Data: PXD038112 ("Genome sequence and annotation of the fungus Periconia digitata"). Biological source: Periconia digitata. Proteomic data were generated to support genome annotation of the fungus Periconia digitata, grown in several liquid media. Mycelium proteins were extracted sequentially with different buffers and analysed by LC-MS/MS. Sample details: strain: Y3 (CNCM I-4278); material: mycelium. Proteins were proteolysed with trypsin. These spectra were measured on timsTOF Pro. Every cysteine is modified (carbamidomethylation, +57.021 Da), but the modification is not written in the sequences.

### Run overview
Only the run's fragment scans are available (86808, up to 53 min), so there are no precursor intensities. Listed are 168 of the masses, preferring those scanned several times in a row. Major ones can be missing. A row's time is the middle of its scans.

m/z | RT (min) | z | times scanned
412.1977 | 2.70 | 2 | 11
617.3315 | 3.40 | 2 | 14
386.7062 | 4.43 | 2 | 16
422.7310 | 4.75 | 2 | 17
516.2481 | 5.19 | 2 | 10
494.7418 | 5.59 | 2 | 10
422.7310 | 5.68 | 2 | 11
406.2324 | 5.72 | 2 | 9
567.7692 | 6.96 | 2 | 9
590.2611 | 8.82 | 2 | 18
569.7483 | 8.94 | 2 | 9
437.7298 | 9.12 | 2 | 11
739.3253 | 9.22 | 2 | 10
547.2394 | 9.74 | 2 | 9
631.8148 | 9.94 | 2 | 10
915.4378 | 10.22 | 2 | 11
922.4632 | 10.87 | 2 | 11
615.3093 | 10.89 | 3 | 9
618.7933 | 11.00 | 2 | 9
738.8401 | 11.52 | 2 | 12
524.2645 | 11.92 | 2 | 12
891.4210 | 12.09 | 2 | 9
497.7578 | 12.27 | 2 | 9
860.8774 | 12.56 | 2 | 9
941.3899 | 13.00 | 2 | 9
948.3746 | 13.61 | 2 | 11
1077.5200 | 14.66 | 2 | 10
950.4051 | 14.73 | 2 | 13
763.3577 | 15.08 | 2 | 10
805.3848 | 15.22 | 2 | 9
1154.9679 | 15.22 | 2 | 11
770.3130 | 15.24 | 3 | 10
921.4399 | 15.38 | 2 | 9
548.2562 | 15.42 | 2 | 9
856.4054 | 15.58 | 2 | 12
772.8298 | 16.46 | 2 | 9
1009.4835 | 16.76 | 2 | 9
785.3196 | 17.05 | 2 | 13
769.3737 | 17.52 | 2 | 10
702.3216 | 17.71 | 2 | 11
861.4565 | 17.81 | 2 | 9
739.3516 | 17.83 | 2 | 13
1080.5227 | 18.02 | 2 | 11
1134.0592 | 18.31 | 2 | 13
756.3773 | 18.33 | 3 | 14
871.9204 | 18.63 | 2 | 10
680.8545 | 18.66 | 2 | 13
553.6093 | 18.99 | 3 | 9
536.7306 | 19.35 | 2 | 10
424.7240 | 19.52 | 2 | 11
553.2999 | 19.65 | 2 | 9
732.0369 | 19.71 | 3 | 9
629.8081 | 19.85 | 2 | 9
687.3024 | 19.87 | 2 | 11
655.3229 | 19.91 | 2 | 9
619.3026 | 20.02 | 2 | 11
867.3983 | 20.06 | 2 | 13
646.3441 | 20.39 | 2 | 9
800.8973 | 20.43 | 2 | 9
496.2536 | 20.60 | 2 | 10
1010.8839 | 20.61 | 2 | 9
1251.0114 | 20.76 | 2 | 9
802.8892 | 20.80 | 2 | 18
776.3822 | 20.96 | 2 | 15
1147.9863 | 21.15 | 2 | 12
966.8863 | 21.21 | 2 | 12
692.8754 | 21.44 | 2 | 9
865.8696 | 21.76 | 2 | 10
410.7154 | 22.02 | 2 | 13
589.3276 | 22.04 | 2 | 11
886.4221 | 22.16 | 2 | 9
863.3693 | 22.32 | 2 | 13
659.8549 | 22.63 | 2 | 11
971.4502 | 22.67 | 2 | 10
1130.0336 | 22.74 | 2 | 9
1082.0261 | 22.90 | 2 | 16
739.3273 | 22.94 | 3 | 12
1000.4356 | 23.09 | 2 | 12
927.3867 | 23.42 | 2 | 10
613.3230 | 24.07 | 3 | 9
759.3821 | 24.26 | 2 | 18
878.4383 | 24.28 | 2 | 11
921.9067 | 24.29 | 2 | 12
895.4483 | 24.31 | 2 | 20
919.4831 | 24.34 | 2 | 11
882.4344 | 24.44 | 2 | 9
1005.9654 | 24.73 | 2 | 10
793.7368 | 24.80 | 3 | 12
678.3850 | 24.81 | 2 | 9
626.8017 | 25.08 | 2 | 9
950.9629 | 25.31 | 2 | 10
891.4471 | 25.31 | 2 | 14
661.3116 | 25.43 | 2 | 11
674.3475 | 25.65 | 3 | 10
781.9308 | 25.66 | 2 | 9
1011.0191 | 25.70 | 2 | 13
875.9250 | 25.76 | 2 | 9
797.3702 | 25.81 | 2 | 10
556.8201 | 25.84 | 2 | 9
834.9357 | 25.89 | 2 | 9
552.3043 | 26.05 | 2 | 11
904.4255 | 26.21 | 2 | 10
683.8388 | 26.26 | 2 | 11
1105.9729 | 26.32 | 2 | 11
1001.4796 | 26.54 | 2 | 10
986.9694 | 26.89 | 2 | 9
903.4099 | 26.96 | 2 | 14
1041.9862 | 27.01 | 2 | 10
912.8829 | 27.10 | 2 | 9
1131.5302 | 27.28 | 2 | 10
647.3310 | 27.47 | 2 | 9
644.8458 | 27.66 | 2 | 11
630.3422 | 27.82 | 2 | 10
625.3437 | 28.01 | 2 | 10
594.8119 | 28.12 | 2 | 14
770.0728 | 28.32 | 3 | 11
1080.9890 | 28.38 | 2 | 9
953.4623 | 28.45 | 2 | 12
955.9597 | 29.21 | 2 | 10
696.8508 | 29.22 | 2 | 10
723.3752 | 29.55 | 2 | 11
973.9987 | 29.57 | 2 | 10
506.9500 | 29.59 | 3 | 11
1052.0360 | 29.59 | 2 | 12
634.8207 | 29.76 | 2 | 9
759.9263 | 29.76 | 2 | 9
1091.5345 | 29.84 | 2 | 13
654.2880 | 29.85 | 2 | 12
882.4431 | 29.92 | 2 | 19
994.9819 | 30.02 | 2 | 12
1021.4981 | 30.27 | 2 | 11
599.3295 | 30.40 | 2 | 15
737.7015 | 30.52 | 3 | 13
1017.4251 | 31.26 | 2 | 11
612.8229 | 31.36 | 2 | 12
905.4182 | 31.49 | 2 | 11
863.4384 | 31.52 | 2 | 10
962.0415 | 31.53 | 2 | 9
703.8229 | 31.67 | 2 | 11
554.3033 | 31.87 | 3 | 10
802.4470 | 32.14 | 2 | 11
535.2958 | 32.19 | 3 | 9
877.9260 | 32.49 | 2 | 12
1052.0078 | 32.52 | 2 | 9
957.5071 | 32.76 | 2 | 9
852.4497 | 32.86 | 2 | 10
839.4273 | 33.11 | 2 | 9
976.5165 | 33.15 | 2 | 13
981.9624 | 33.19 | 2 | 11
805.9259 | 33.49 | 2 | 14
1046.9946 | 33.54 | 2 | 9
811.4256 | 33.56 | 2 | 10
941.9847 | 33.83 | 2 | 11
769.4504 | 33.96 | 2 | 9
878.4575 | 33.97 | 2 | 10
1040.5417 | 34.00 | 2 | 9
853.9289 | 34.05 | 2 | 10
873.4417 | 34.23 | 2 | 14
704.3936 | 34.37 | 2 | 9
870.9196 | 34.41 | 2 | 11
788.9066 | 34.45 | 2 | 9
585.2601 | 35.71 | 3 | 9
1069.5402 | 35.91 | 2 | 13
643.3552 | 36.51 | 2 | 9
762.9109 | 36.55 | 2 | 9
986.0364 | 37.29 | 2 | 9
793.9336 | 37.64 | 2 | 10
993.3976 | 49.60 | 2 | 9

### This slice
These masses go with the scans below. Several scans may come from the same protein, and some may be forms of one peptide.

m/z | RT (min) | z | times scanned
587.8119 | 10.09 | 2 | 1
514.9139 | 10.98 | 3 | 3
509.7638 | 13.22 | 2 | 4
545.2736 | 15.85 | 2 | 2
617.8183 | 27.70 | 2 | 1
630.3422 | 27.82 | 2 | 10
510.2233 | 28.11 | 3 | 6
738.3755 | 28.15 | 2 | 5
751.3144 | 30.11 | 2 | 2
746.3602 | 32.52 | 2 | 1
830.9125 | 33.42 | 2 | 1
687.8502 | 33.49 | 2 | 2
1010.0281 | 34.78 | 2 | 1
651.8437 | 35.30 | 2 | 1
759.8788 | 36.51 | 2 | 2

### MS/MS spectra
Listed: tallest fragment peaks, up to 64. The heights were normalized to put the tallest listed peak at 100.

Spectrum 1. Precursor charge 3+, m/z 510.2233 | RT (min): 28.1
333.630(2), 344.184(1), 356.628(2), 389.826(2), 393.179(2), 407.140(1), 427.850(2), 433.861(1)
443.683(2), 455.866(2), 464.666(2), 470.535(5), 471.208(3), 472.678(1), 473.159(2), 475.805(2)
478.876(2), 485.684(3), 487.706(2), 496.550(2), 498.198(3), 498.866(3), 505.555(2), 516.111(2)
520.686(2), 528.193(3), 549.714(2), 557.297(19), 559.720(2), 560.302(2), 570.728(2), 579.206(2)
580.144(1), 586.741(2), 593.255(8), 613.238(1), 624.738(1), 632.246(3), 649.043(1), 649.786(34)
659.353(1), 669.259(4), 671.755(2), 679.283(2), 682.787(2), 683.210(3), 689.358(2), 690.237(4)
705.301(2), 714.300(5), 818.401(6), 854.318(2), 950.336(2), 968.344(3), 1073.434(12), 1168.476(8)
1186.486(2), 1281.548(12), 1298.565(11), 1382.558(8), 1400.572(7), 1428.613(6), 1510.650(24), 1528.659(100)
Annotation: nothing assigned
Possible identities: no peptide assigned

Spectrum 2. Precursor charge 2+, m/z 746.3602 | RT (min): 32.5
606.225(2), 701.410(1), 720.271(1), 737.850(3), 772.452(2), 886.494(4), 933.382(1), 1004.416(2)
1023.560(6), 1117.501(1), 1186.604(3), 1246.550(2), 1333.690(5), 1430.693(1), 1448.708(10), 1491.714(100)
Annotation: 606.225 -> b4+, 701.410 -> y7+, 720.271 -> b5+, 737.850 -> parent-NH3++, 772.452 -> y8+, 886.494 -> y9+, 933.382 -> b8+, 1004.416 -> b9+, 1023.560 -> y10+, 1117.501 -> b10+, 1186.604 -> y11+, 1246.550 -> b11+, 1333.690 -> y12+, 1491.714 -> parent+
Possible identities:
1. [Carbamyl]-DFYHNAAAALEVK | strong, 85%

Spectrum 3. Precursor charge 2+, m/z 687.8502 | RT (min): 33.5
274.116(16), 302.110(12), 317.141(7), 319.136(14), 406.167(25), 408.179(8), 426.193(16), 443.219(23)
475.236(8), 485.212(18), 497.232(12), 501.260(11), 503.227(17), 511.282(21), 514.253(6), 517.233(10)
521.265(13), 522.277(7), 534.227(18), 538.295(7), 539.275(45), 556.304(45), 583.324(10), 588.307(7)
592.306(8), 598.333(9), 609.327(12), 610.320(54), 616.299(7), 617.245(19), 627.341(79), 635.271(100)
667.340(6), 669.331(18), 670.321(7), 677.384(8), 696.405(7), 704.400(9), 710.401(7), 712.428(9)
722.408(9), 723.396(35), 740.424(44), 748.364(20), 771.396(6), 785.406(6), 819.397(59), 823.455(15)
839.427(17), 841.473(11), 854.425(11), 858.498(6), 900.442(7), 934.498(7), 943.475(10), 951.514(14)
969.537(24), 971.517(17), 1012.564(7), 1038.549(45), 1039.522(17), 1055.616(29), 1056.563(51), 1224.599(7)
Annotation: 274.116 -> int SW, 302.110 -> y2-NH3+, 317.141 -> int TQS, 319.136 -> y2+, 406.167 -> y3+, 426.193 -> b5-NH3+, 443.219 -> b5+, 534.227 -> y4+, 538.295 -> b6-H2O+, 539.275 -> b6-NH3+, 556.304 -> b6+, 609.327 -> b7-H2O+, 610.320 -> b7-NH3+, 627.341 -> b7+, 635.271 -> y5+, 712.428 -> a8+, 722.408 -> b8-H2O+, 723.396 -> b8-NH3+, 740.424 -> b8+, 748.364 -> y6+, 819.397 -> y7+, 823.455 -> b9-H2O+, 841.473 -> b9+, 951.514 -> b10-H2O+, 969.537 -> b10+, 1038.549 -> b11-H2O+, 1039.522 -> b11-NH3+, 1056.563 -> b11+
Possible identities:
1. ALSNGIAITQSWN | very strong, 99%

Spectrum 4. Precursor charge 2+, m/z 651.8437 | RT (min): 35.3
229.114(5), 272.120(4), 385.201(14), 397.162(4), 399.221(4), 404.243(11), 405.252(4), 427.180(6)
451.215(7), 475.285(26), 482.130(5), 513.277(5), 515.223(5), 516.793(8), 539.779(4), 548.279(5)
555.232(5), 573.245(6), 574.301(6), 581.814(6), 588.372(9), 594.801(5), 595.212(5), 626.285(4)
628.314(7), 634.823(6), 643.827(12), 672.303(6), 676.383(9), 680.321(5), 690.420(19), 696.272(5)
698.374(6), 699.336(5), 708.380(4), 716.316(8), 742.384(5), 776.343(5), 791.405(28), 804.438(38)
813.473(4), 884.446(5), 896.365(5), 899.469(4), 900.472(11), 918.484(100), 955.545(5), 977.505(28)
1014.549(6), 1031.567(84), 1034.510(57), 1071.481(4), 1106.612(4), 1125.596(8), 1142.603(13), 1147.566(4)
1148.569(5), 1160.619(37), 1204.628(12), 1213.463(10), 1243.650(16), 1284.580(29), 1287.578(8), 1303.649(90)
Annotation: 272.120 -> b2+, 385.201 -> b3+, 404.243 -> y4+, 475.285 -> y5+, 588.372 -> y6+, 804.438 -> y8+, 900.472 -> y9-H2O+, 918.484 -> y9+, 1014.549 -> y10-NH3+, 1031.567 -> y10+, 1142.603 -> y11-H2O+, 1160.619 -> y11+
Possible identities:
1. [Carbamyl]-VELNDTLASGLK | strong, 85%

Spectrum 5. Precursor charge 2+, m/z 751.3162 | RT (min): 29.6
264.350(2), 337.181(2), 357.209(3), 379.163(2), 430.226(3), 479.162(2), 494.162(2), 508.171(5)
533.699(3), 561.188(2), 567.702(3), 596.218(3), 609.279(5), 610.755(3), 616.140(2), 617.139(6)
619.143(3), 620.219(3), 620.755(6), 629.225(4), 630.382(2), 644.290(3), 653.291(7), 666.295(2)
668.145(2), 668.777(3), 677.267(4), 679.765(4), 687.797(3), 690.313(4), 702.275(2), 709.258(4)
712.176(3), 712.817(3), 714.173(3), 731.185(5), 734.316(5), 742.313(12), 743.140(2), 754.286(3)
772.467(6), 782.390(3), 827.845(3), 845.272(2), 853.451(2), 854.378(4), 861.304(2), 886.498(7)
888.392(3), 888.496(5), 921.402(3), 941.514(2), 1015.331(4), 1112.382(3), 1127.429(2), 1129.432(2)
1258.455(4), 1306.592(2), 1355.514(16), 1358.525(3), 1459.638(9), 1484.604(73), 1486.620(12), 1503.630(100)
Annotation: 357.209 -> y3-H2O+, 616.140 -> b4+, 620.219 -> b11-NH3++, 630.382 -> y6+, 712.176 -> b5-H2O+, 742.313 -> parent-H2O++, 772.467 -> y8+, 886.498 -> y9+, 1127.429 -> b10+, 1355.514 -> b12+
Possible identities:
1. DFYHNAAAALEVK and an iron(III) ion in place of three protons (+52.911 Da), position not fixed by the fragments | weak, 40%

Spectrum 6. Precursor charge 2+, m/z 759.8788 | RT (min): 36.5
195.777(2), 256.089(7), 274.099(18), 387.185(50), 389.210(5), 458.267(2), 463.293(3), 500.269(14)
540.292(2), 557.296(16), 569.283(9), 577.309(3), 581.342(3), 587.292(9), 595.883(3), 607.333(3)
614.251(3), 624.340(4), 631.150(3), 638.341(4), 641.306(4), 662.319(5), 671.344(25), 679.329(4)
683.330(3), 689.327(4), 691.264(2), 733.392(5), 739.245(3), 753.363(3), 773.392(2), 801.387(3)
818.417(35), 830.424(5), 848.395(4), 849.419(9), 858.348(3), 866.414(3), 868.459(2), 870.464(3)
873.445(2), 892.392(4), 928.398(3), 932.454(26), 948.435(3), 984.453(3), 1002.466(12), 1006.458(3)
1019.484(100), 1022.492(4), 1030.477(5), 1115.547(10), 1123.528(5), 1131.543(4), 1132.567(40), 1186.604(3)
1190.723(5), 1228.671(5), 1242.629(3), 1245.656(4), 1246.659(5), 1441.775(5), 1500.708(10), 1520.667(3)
Annotation: 256.089 -> b2-H2O+, 274.099 -> b2+, 387.185 -> b3+, 389.210 -> y4+, 500.269 -> b4+, 557.296 -> y6+, 569.283 -> b5-H2O+, 587.292 -> b5+, 671.344 -> y7+, 679.329 -> y13-NH3++, 683.330 -> b6-H2O+, 801.387 -> y8-NH3+, 818.417 -> y8+, 848.395 -> b7+, 932.454 -> y9+, 1002.466 -> y10-NH3+, 1019.484 -> y10+, 1115.547 -> y11-NH3+, 1132.567 -> y11+, 1245.656 -> y12+, 1246.659 -> y12+ iso1
Possible identities:
1. [Carbamyl]-TELLSNFNPAAGNK | strong, 90%

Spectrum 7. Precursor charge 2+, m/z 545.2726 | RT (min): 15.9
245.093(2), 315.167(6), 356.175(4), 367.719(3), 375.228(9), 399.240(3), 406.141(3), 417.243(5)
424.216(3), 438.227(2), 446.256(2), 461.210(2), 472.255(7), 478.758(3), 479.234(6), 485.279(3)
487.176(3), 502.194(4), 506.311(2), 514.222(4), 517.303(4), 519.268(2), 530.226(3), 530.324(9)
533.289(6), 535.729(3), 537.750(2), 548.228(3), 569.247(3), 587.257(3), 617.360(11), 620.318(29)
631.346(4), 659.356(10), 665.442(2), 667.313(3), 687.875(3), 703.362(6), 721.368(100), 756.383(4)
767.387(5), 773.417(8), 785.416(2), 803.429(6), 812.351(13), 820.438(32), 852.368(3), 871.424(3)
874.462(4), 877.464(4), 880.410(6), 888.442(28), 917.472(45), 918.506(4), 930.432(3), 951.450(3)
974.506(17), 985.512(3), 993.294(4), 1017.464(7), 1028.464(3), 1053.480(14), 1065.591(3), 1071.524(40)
Annotation: 315.167 -> y3-H2O+, 446.256 -> y4+, 478.758 -> y10-H2O++, 533.289 -> y5+, 620.318 -> y6+, 703.362 -> y7-H2O+, 721.368 -> y7+, 820.438 -> y8+, 974.506 -> y10+
Possible identities:
1. DGPVTSSLEGK | very strong, 99%

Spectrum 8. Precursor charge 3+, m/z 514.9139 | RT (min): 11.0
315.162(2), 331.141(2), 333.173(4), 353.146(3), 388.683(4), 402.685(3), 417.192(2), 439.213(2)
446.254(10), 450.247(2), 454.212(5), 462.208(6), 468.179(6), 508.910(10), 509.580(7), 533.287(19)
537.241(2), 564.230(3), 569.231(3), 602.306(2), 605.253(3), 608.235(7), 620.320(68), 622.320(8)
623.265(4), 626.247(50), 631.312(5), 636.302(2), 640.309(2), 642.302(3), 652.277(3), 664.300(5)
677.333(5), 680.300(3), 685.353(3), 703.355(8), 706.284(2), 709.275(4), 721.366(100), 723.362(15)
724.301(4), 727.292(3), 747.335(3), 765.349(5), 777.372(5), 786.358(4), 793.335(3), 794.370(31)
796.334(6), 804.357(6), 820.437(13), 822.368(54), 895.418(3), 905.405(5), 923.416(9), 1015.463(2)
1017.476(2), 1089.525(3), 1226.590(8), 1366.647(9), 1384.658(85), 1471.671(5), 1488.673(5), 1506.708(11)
Relative to scan 7, the neutral mass is about 453.19 Da heavier. Recurring here: that scan's y4+, y5+, y6+, y7+ and y8+.
Annotation: 315.162 -> y3-H2O+, 333.173 -> y3+, 353.146 -> b8-H2O++, 402.685 -> b9-H2O++, 417.192 -> int SSLE, 446.254 -> y4+, 450.247 -> y9-H2O++, 462.208 -> b10++, 508.910 -> parent-H2O+++, 533.287 -> y5+, 569.231 -> b6+, 602.306 -> y6-H2O+, 608.235 -> b7-H2O+, 620.320 -> y6+, 626.247 -> b7+, 640.309 -> y13-H2O++, 703.355 -> y7-H2O+, 721.366 -> y7+, 794.370 -> a9+, 804.357 -> b9-H2O+, 820.437 -> y8+, 822.368 -> b9+, 895.418 -> a10+, 905.405 -> b10-H2O+, 923.416 -> b10+, 1089.525 -> y11+, 1226.590 -> y12+, 1366.647 -> y14-H2O+, 1384.658 -> y14+
Possible identities:
1. GTSAHDGPVTSSLEGK | very strong, 99%

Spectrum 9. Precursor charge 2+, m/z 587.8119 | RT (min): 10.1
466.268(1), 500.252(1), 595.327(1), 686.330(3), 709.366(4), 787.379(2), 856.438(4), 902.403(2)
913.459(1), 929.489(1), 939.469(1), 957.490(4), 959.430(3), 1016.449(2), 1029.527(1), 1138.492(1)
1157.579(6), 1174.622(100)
Annotation: 466.268 -> y4+, 595.327 -> b6+, 709.366 -> b7+, 856.438 -> b8+, 929.489 -> y9-H2O+, 939.469 -> b9-H2O+, 957.490 -> b9+, 1174.622 -> parent+
Possible identities:
1. RAPNGVNFTAK | strong, 90%

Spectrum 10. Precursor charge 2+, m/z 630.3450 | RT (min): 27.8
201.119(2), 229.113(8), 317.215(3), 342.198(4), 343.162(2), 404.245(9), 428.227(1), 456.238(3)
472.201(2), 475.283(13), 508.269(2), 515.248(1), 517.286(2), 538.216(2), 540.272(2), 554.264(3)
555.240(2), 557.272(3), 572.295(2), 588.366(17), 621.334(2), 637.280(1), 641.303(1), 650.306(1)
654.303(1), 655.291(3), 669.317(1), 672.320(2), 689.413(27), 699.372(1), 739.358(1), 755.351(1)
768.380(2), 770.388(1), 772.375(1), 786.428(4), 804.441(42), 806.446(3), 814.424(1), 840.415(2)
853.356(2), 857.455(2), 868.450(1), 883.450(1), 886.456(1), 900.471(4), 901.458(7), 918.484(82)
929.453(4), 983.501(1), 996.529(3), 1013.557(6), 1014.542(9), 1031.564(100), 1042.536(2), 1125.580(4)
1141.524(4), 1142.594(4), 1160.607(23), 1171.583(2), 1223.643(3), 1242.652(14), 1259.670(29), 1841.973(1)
Against scan 4, this peptide measures about 43.00 Da lighter. The peaks in common include scan 4's y4+, y5+, y6+, y8+, y9+, y10+ and y11+. Moved by the same mass: scan 4's b3+ to 342.198.
Annotation: 201.119 -> a2+, 229.113 -> b2+, 317.215 -> y3+, 342.198 -> b3+, 404.245 -> y4+, 456.238 -> b4+, 472.201 -> int ELND, 475.283 -> y5+, 572.295 -> y11-NH3++, 588.366 -> y6+, 621.334 -> parent-H2O++, 654.303 -> b6-H2O+, 655.291 -> b6-NH3+, 672.320 -> b6+, 689.413 -> y7+, 768.380 -> b7-NH3+, 786.428 -> y8-H2O+, 804.441 -> y8+, 900.471 -> y9-H2O+, 901.458 -> y9-NH3+, 918.484 -> y9+, 1013.557 -> y10-H2O+, 1014.542 -> y10-NH3+, 1031.564 -> y10+, 1142.594 -> y11-H2O+, 1160.607 -> y11+, 1259.670 -> parent+
Possible identities:
1. VELNDTLASGLK | very strong, 99%

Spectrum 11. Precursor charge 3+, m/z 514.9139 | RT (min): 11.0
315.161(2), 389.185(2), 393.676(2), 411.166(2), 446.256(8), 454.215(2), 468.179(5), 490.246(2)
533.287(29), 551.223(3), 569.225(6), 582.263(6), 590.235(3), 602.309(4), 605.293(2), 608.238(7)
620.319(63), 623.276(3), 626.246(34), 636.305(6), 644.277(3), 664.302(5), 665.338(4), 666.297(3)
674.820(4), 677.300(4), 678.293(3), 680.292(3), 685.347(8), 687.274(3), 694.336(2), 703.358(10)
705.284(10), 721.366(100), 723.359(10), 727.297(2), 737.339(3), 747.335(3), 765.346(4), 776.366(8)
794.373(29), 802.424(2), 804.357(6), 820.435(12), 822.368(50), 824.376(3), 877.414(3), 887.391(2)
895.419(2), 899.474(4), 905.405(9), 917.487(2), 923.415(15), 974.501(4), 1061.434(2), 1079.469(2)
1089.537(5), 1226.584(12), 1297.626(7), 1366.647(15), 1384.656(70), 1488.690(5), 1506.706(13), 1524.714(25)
The same precursor as scan 8 and at about the same time. Recurring here: scan 8's y4+, y5+, y6+, y7+, y8+, y11+, y12+ and y14+.
Annotation: 315.161 -> y3-H2O+, 446.256 -> y4+, 533.287 -> y5+, 569.225 -> b6+, 602.309 -> y6-H2O+, 608.238 -> b7-H2O+, 620.319 -> y6+, 626.246 -> b7+, 703.358 -> y7-H2O+, 705.284 -> b8-H2O+, 721.366 -> y7+, 794.373 -> a9+, 802.424 -> y8-H2O+, 804.357 -> b9-H2O+, 820.435 -> y8+, 822.368 -> b9+, 895.419 -> a10+, 899.474 -> y9-H2O+, 905.405 -> b10-H2O+, 917.487 -> y9+, 923.415 -> b10+, 974.501 -> y10+, 1079.469 -> b12-H2O+, 1089.537 -> y11+, 1226.584 -> y12+, 1297.626 -> y13+, 1366.647 -> y14-H2O+, 1384.656 -> y14+
Possible identities:
1. GTSAHDGPVTSSLEGK | very strong, 99%

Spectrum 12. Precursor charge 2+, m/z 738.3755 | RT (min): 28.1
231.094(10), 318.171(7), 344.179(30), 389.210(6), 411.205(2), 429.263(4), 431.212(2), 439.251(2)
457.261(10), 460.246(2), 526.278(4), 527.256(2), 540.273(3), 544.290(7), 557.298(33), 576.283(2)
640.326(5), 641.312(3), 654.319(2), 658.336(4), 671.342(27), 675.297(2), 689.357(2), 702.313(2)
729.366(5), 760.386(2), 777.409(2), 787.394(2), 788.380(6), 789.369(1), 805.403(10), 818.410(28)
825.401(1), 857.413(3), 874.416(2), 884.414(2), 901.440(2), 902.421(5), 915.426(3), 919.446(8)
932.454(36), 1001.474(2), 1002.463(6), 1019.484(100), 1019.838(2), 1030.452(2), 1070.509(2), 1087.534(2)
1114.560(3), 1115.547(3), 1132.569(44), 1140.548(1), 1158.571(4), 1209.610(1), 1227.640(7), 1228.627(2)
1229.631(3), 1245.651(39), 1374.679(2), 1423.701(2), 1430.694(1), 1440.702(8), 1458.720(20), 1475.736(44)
Relative to scan 6, this peptide measures about 43.01 Da lighter. Recurring here: that scan's y4+, y6+, y7+, y8+, y9+, y10+, y11+ and y12+. Shifted by that mass: scan 6's b2+ to 231.094, b3+ to 344.179, b4+ to 457.261, b5+ to 544.290, b7+ to 805.403.
Annotation: 231.094 -> b2+, 318.171 -> y3+, 344.179 -> b3+, 389.210 -> y4+, 439.251 -> b4-H2O+, 457.261 -> b4+, 460.246 -> y5+, 526.278 -> b5-H2O+, 540.273 -> y6-NH3+, 544.290 -> b5+, 557.298 -> y6+, 640.326 -> b6-H2O+, 641.312 -> b6-NH3+, 654.319 -> y7-NH3+, 658.336 -> b6+, 671.342 -> y7+, 729.366 -> parent-H2O++, 777.409 -> a7+, 787.394 -> b7-H2O+, 788.380 -> b7-NH3+, 805.403 -> b7+, 818.410 -> y8+, 901.440 -> b8-H2O+, 902.421 -> b8-NH3+, 915.426 -> y9-NH3+, 919.446 -> b8+, 932.454 -> y9+, 1001.474 -> y10-H2O+, 1002.463 -> y10-NH3+, 1019.484 -> y10+, 1070.509 -> b10-NH3+, 1087.534 -> b10+, 1114.560 -> y11-H2O+, 1115.547 -> y11-NH3+, 1132.569 -> y11+, 1140.548 -> b11-H2O+, 1158.571 -> b11+, 1227.640 -> y12-H2O+, 1228.627 -> y12-NH3+, 1245.651 -> y12+, 1374.679 -> y13+, 1475.736 -> parent+
Possible identities:
1. TELLSNFNPAAGNK | very strong, 99%

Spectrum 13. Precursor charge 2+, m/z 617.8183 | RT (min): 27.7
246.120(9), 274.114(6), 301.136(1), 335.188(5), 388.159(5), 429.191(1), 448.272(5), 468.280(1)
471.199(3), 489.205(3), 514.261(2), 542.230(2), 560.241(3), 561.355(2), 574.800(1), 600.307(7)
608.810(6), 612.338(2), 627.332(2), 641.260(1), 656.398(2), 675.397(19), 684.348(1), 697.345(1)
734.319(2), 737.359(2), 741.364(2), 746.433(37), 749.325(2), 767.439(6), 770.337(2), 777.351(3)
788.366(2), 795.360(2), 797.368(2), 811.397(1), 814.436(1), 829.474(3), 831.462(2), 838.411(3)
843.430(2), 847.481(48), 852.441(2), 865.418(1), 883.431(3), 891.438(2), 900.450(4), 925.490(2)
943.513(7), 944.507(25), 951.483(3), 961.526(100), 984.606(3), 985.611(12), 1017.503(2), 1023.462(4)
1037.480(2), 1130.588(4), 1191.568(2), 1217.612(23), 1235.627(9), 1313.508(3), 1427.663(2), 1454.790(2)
Annotation: 246.120 -> a2+, 274.114 -> b2+, 335.188 -> y3+, 388.159 -> b3+, 448.272 -> y4+, 471.199 -> b4-H2O+, 489.205 -> b4+, 542.230 -> b5-H2O+, 560.241 -> b5+, 561.355 -> y5+, 608.810 -> parent-H2O++, 675.397 -> y6+, 746.433 -> y7+, 770.337 -> b7-NH3+, 829.474 -> y8-H2O+, 847.481 -> y8+, 900.450 -> b8+, 943.513 -> y9-H2O+, 961.526 -> y9+
Possible identities:
1. SWNTANLLSTK | very strong, 99%

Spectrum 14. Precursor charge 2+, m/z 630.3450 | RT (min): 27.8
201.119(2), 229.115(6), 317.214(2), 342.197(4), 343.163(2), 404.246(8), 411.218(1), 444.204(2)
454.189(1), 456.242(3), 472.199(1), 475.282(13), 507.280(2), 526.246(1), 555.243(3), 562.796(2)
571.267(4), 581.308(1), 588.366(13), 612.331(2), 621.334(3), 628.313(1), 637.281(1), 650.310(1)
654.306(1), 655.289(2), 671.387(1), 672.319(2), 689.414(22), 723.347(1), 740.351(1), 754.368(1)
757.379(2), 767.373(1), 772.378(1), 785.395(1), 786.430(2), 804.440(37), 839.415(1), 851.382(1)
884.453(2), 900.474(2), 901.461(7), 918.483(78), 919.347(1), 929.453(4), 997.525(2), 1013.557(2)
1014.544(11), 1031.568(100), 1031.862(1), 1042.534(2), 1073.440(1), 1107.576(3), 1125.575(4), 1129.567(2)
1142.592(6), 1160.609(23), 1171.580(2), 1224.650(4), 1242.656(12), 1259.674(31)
The same precursor as scan 10 and at about the same time. The peaks in common include that scan's y4+, y5+, y6+, y7+, y8+, y9+, y10+ and y11+.
Annotation: 201.119 -> a2+, 229.115 -> b2+, 317.214 -> y3+, 342.197 -> b3+, 404.246 -> y4+, 444.204 -> int LNDT, 456.242 -> b4+, 472.199 -> int ELND, 475.282 -> y5+, 507.280 -> y10-H2O++, 571.267 -> b5+, 588.366 -> y6+, 621.334 -> parent-H2O++, 654.306 -> b6-H2O+, 655.289 -> b6-NH3+, 672.319 -> b6+, 689.414 -> y7+, 785.395 -> b7+, 786.430 -> y8-H2O+, 804.440 -> y8+, 839.415 -> b8-NH3+, 900.474 -> y9-H2O+, 901.461 -> y9-NH3+, 918.483 -> y9+, 1013.557 -> y10-H2O+, 1014.544 -> y10-NH3+, 1031.568 -> y10+, 1142.592 -> y11-H2O+, 1160.609 -> y11+, 1259.674 -> parent+
Possible identities:
1. VELNDTLASGLK | very strong, 99%

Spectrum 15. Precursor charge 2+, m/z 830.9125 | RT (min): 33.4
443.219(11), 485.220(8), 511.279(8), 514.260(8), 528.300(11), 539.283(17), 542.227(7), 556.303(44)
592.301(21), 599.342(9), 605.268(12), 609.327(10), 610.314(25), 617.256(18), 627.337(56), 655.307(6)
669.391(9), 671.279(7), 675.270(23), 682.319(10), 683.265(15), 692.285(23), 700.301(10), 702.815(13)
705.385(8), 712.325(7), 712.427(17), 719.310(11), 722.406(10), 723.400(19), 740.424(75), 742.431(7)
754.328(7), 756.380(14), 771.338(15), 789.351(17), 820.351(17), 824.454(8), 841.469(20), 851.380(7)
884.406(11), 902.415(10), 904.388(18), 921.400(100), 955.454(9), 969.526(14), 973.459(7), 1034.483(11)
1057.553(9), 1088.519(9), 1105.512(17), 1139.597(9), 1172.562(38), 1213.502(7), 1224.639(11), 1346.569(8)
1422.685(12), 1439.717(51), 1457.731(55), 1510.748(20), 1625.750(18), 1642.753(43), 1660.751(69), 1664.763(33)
Against scan 3, this peptide measures about 286.12 Da heavier. The peaks in common include that scan's b5+, b6+, b7+, b8+, b9+ and b10+. Moved by the same mass: scan 3's y2+ to 605.268 (y5+ here), y3+ to 692.285 (y6+ here), y4+ to 820.351 (y7+ here), y5+ to 921.400 (y8+ here), y6+ to 1034.483 (y9+ here).
Annotation: 443.219 -> b5+, 539.283 -> b6-NH3+, 556.303 -> b6+, 599.342 -> a7+, 605.268 -> y5+, 609.327 -> b7-H2O+, 610.314 -> b7-NH3+, 627.337 -> b7+, 675.270 -> y6-NH3+, 692.285 -> y6+, 712.427 -> a8+, 722.406 -> b8-H2O+, 723.400 -> b8-NH3+, 740.424 -> b8+, 820.351 -> y7+, 824.454 -> b9-NH3+, 841.469 -> b9+, 904.388 -> y8-NH3+, 921.400 -> y8+, 969.526 -> b10+, 1034.483 -> y9+, 1105.512 -> y10+, 1224.639 -> b12-H2O+, 1439.717 -> b14-H2O+, 1457.731 -> b14+, 1510.748 -> b15-H2O+
Possible identities:
1. ALSNGIAITQSWNTAN | very strong, 99%

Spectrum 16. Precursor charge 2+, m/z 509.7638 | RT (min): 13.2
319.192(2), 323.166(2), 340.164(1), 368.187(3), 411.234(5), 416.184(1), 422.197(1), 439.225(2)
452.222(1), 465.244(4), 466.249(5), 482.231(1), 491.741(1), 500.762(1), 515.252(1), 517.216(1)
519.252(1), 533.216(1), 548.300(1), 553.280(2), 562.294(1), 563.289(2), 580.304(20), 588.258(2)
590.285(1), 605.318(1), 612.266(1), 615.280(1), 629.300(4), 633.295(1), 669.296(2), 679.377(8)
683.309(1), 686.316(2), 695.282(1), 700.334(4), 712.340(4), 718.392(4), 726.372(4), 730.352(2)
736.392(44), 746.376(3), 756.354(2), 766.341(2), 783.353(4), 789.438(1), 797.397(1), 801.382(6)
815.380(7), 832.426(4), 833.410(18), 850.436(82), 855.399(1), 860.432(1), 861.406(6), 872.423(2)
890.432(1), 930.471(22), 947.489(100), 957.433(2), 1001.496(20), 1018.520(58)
Against scan 9, the neutral mass is about 156.10 Da lighter. Moved by the same mass: scan 9's b6+ to 439.225 (b5+ here), b7+ to 553.280 (b6+ here), b8+ to 700.334 (b7+ here), b9+ to 801.382 (b8+ here).
Annotation: 319.192 -> y3+, 340.164 -> b4+, 368.187 -> int PNGV, 411.234 -> a5+, 422.197 -> b5-NH3+, 439.225 -> b5+, 465.244 -> y9-H2O++, 482.231 -> int PNGVN, 500.762 -> parent-H2O++, 553.280 -> b6+, 562.294 -> y5-H2O+, 563.289 -> y5-NH3+, 580.304 -> y5+, 629.300 -> int PNGVNF, 679.377 -> y6+, 683.309 -> b7-NH3+, 700.334 -> b7+, 718.392 -> y7-H2O+, 736.392 -> y7+, 801.382 -> b8+, 832.426 -> y8-H2O+, 833.410 -> y8-NH3+, 850.436 -> y8+, 855.399 -> b9-NH3+, 872.423 -> b9+, 930.471 -> y9-NH3+, 947.489 -> y9+, 1018.520 -> parent+
Possible identities:
1. APNGVNFTAK | very strong, 99%

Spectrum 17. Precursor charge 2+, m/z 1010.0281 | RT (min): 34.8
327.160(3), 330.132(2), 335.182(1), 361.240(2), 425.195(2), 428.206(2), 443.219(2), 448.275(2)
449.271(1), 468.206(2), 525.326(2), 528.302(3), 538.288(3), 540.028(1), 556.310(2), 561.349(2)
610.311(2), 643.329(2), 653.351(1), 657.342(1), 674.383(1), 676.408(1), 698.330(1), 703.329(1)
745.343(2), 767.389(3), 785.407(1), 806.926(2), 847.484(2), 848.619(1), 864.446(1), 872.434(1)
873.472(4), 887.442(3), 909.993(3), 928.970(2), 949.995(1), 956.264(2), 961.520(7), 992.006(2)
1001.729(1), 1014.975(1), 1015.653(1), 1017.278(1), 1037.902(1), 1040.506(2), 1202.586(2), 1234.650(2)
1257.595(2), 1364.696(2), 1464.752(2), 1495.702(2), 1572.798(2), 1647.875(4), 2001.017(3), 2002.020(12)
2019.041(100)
Against scan 13, the neutral mass is about 784.42 Da heavier. Shared peaks include that scan's y4+, y5+, y8+ and y9+.
Annotation: 443.219 -> b5+, 448.275 -> y4+, 538.288 -> b6-H2O+, 556.310 -> b6+, 561.349 -> y5+, 657.342 -> b7+, 767.389 -> b8-H2O+, 785.407 -> b8+, 847.484 -> y8+, 872.434 -> b9+, 961.520 -> y9+, 1040.506 -> b10-H2O+, 1234.650 -> y11+, 1647.875 -> y15+, 2019.041 -> parent+
Possible identities:
1. SNGIAITQSWNTANLLSTK | strong, 90%

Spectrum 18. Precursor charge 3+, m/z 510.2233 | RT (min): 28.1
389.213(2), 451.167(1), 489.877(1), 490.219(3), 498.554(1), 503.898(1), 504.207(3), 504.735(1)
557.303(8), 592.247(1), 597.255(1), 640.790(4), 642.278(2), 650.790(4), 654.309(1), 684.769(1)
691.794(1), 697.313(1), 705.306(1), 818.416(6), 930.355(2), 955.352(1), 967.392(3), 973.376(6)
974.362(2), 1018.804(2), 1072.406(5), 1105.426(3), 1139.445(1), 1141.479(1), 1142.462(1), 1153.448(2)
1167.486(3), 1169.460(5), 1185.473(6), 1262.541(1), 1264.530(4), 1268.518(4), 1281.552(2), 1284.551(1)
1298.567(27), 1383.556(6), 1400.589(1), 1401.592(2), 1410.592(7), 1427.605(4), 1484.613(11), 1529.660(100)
Annotation: nothing assigned
Possible identities: unknown

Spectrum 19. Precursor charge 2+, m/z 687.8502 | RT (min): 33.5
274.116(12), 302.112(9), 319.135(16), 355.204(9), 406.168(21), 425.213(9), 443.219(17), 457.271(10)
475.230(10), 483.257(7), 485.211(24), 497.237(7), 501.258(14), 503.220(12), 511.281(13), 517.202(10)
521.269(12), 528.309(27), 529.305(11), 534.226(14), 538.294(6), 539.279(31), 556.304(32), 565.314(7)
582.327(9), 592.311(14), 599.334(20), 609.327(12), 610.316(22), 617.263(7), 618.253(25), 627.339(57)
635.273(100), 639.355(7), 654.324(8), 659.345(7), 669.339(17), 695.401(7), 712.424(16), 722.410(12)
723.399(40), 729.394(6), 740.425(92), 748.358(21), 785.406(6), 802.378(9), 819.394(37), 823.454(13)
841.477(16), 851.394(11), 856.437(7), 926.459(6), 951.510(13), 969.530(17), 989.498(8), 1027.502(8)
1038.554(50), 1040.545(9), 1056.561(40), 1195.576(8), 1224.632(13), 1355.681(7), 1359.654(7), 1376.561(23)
The same precursor as scan 3 and at about the same time. The peaks in common include scan 3's b10+, b11+, y2+, y3+, y4+, y5+, y6+ and y7+.
Annotation: 274.116 -> int SW, 302.112 -> y2-NH3+, 319.135 -> y2+, 406.168 -> y3+, 425.213 -> b5-H2O+, 443.219 -> b5+, 503.220 -> int TQSW, 517.202 -> y4-NH3+, 528.309 -> a6+, 534.226 -> y4+, 538.294 -> b6-H2O+, 539.279 -> b6-NH3+, 556.304 -> b6+, 609.327 -> b7-H2O+, 610.316 -> b7-NH3+, 617.263 -> y5-H2O+, 618.253 -> y5-NH3+, 627.339 -> b7+, 635.273 -> y5+, 722.410 -> b8-H2O+, 723.399 -> b8-NH3+, 740.425 -> b8+, 748.358 -> y6+, 819.394 -> y7+, 823.454 -> b9-H2O+, 841.477 -> b9+, 951.510 -> b10-H2O+, 969.530 -> b10+, 989.498 -> y9+, 1038.554 -> b11-H2O+, 1056.561 -> b11+, 1224.632 -> b12-H2O+
Possible identities:
1. ALSNGIAITQSWN | very strong, 99%

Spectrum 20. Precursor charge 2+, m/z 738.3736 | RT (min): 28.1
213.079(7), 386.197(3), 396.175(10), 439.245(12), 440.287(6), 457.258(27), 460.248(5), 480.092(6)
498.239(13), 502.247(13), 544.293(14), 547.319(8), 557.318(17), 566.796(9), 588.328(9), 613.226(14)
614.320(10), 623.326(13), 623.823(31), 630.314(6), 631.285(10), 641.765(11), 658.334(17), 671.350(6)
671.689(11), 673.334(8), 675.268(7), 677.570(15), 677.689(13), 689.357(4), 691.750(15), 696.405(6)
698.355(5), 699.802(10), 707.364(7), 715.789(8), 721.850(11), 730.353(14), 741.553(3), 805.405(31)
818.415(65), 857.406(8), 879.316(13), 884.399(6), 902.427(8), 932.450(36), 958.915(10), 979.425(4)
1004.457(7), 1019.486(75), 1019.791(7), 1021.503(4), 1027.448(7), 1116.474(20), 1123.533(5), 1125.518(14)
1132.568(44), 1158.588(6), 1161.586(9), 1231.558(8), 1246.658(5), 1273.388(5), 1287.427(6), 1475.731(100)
The same precursor as scan 12 and at about the same time. Shared peaks include that scan's b7+, b11+, y5+, y7+, y8+, y9+, y10+ and y11+.
Annotation: 439.245 -> b4-H2O+, 457.258 -> b4+, 460.248 -> y5+, 544.293 -> b5+, 566.796 -> y11++, 614.320 -> y12-H2O++, 623.326 -> y12++, 658.334 -> b6+, 671.350 -> y7+, 805.405 -> b7+, 818.415 -> y8+, 902.427 -> b8-NH3+, 932.450 -> y9+, 1019.486 -> y10+, 1132.568 -> y11+, 1158.588 -> b11+, 1475.731 -> parent+
Possible identities:
1. TELLSNFNPAAGNK | very strong, 99%

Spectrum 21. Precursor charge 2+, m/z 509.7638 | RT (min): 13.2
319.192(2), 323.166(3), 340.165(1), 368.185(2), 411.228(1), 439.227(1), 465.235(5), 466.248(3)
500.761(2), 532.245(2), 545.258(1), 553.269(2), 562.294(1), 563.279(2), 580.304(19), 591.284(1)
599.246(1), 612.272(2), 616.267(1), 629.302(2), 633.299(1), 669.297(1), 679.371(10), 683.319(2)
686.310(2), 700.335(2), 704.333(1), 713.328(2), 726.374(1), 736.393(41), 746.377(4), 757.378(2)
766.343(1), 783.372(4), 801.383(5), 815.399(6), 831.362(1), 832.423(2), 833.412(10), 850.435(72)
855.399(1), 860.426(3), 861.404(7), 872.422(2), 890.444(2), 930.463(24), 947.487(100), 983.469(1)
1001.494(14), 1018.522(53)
Same precursor as scan 16 and at about the same time. The peaks in common include scan 16's b8+, b9+, y3+, y5+, y6+, y7+, y8+ and y9+.
Annotation: 319.192 -> y3+, 439.227 -> b5+, 500.761 -> parent-H2O++, 553.269 -> b6+, 562.294 -> y5-H2O+, 563.279 -> y5-NH3+, 580.304 -> y5+, 629.302 -> int PNGVNF, 679.371 -> y6+, 700.335 -> b7+, 736.393 -> y7+, 783.372 -> b8-H2O+, 801.383 -> b8+, 832.423 -> y8-H2O+, 833.412 -> y8-NH3+, 850.435 -> y8+, 855.399 -> b9-NH3+, 872.422 -> b9+, 930.463 -> y9-NH3+, 947.487 -> y9+, 1018.522 -> parent+
Possible identities:
1. APNGVNFTAK | very strong, 99%

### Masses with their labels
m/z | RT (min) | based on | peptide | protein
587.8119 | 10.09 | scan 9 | RAPNGVNFTAK | Mitochondrial outer membrane protein porin (A0A9W4XNQ1)
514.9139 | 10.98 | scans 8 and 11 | GTSAHDGPVTSSLEGK | Mitochondrial outer membrane protein porin (A0A9W4XNQ1)
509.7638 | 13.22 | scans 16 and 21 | APNGVNFTAK | Mitochondrial outer membrane protein porin (A0A9W4XNQ1)
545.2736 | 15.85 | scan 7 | DGPVTSSLEGK | Mitochondrial outer membrane protein porin (A0A9W4XNQ1)
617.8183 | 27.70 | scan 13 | SWNTANLLSTK | Mitochondrial outer membrane protein porin (A0A9W4XNQ1)
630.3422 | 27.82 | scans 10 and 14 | VELNDTLASGLK | Mitochondrial outer membrane protein porin (A0A9W4XNQ1)
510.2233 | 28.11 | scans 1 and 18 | unlabelled | -
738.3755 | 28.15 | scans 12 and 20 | TELLSNFNPAAGNK | Mitochondrial outer membrane protein porin (A0A9W4XNQ1)
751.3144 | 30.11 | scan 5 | DFYHNAAAALEVK, carrying an iron(III) ion in place of three protons (+52.911 Da) at an undetermined site (only a guess) | Mitochondrial outer membrane protein porin (A0A9W4XNQ1), if the peptide is right
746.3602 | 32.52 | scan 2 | [Carbamyl]-DFYHNAAAALEVK | Mitochondrial outer membrane protein porin (A0A9W4XNQ1)
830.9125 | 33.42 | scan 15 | ALSNGIAITQSWNTAN | Mitochondrial outer membrane protein porin (A0A9W4XNQ1)
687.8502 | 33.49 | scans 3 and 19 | ALSNGIAITQSWN | Mitochondrial outer membrane protein porin (A0A9W4XNQ1)
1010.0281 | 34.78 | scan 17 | SNGIAITQSWNTANLLSTK | Mitochondrial outer membrane protein porin (A0A9W4XNQ1)
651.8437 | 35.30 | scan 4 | [Carbamyl]-VELNDTLASGLK | Mitochondrial outer membrane protein porin (A0A9W4XNQ1)
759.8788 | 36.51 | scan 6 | [Carbamyl]-TELLSNFNPAAGNK | Mitochondrial outer membrane protein porin (A0A9W4XNQ1)

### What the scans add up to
- Scans 2, 3, 4, 6, 7, 8, 9, 10, 11, 12, 13, 14, 15, 16, 17, 19, 20 and 21: 11 peptides of Mitochondrial outer membrane protein porin (PDIGIT_LOCUS11759, A0A9W4XNQ1). These scans cover residues 35-47, 49-75 and 77-123 of its 299 residues. Scan 5 may belong here too.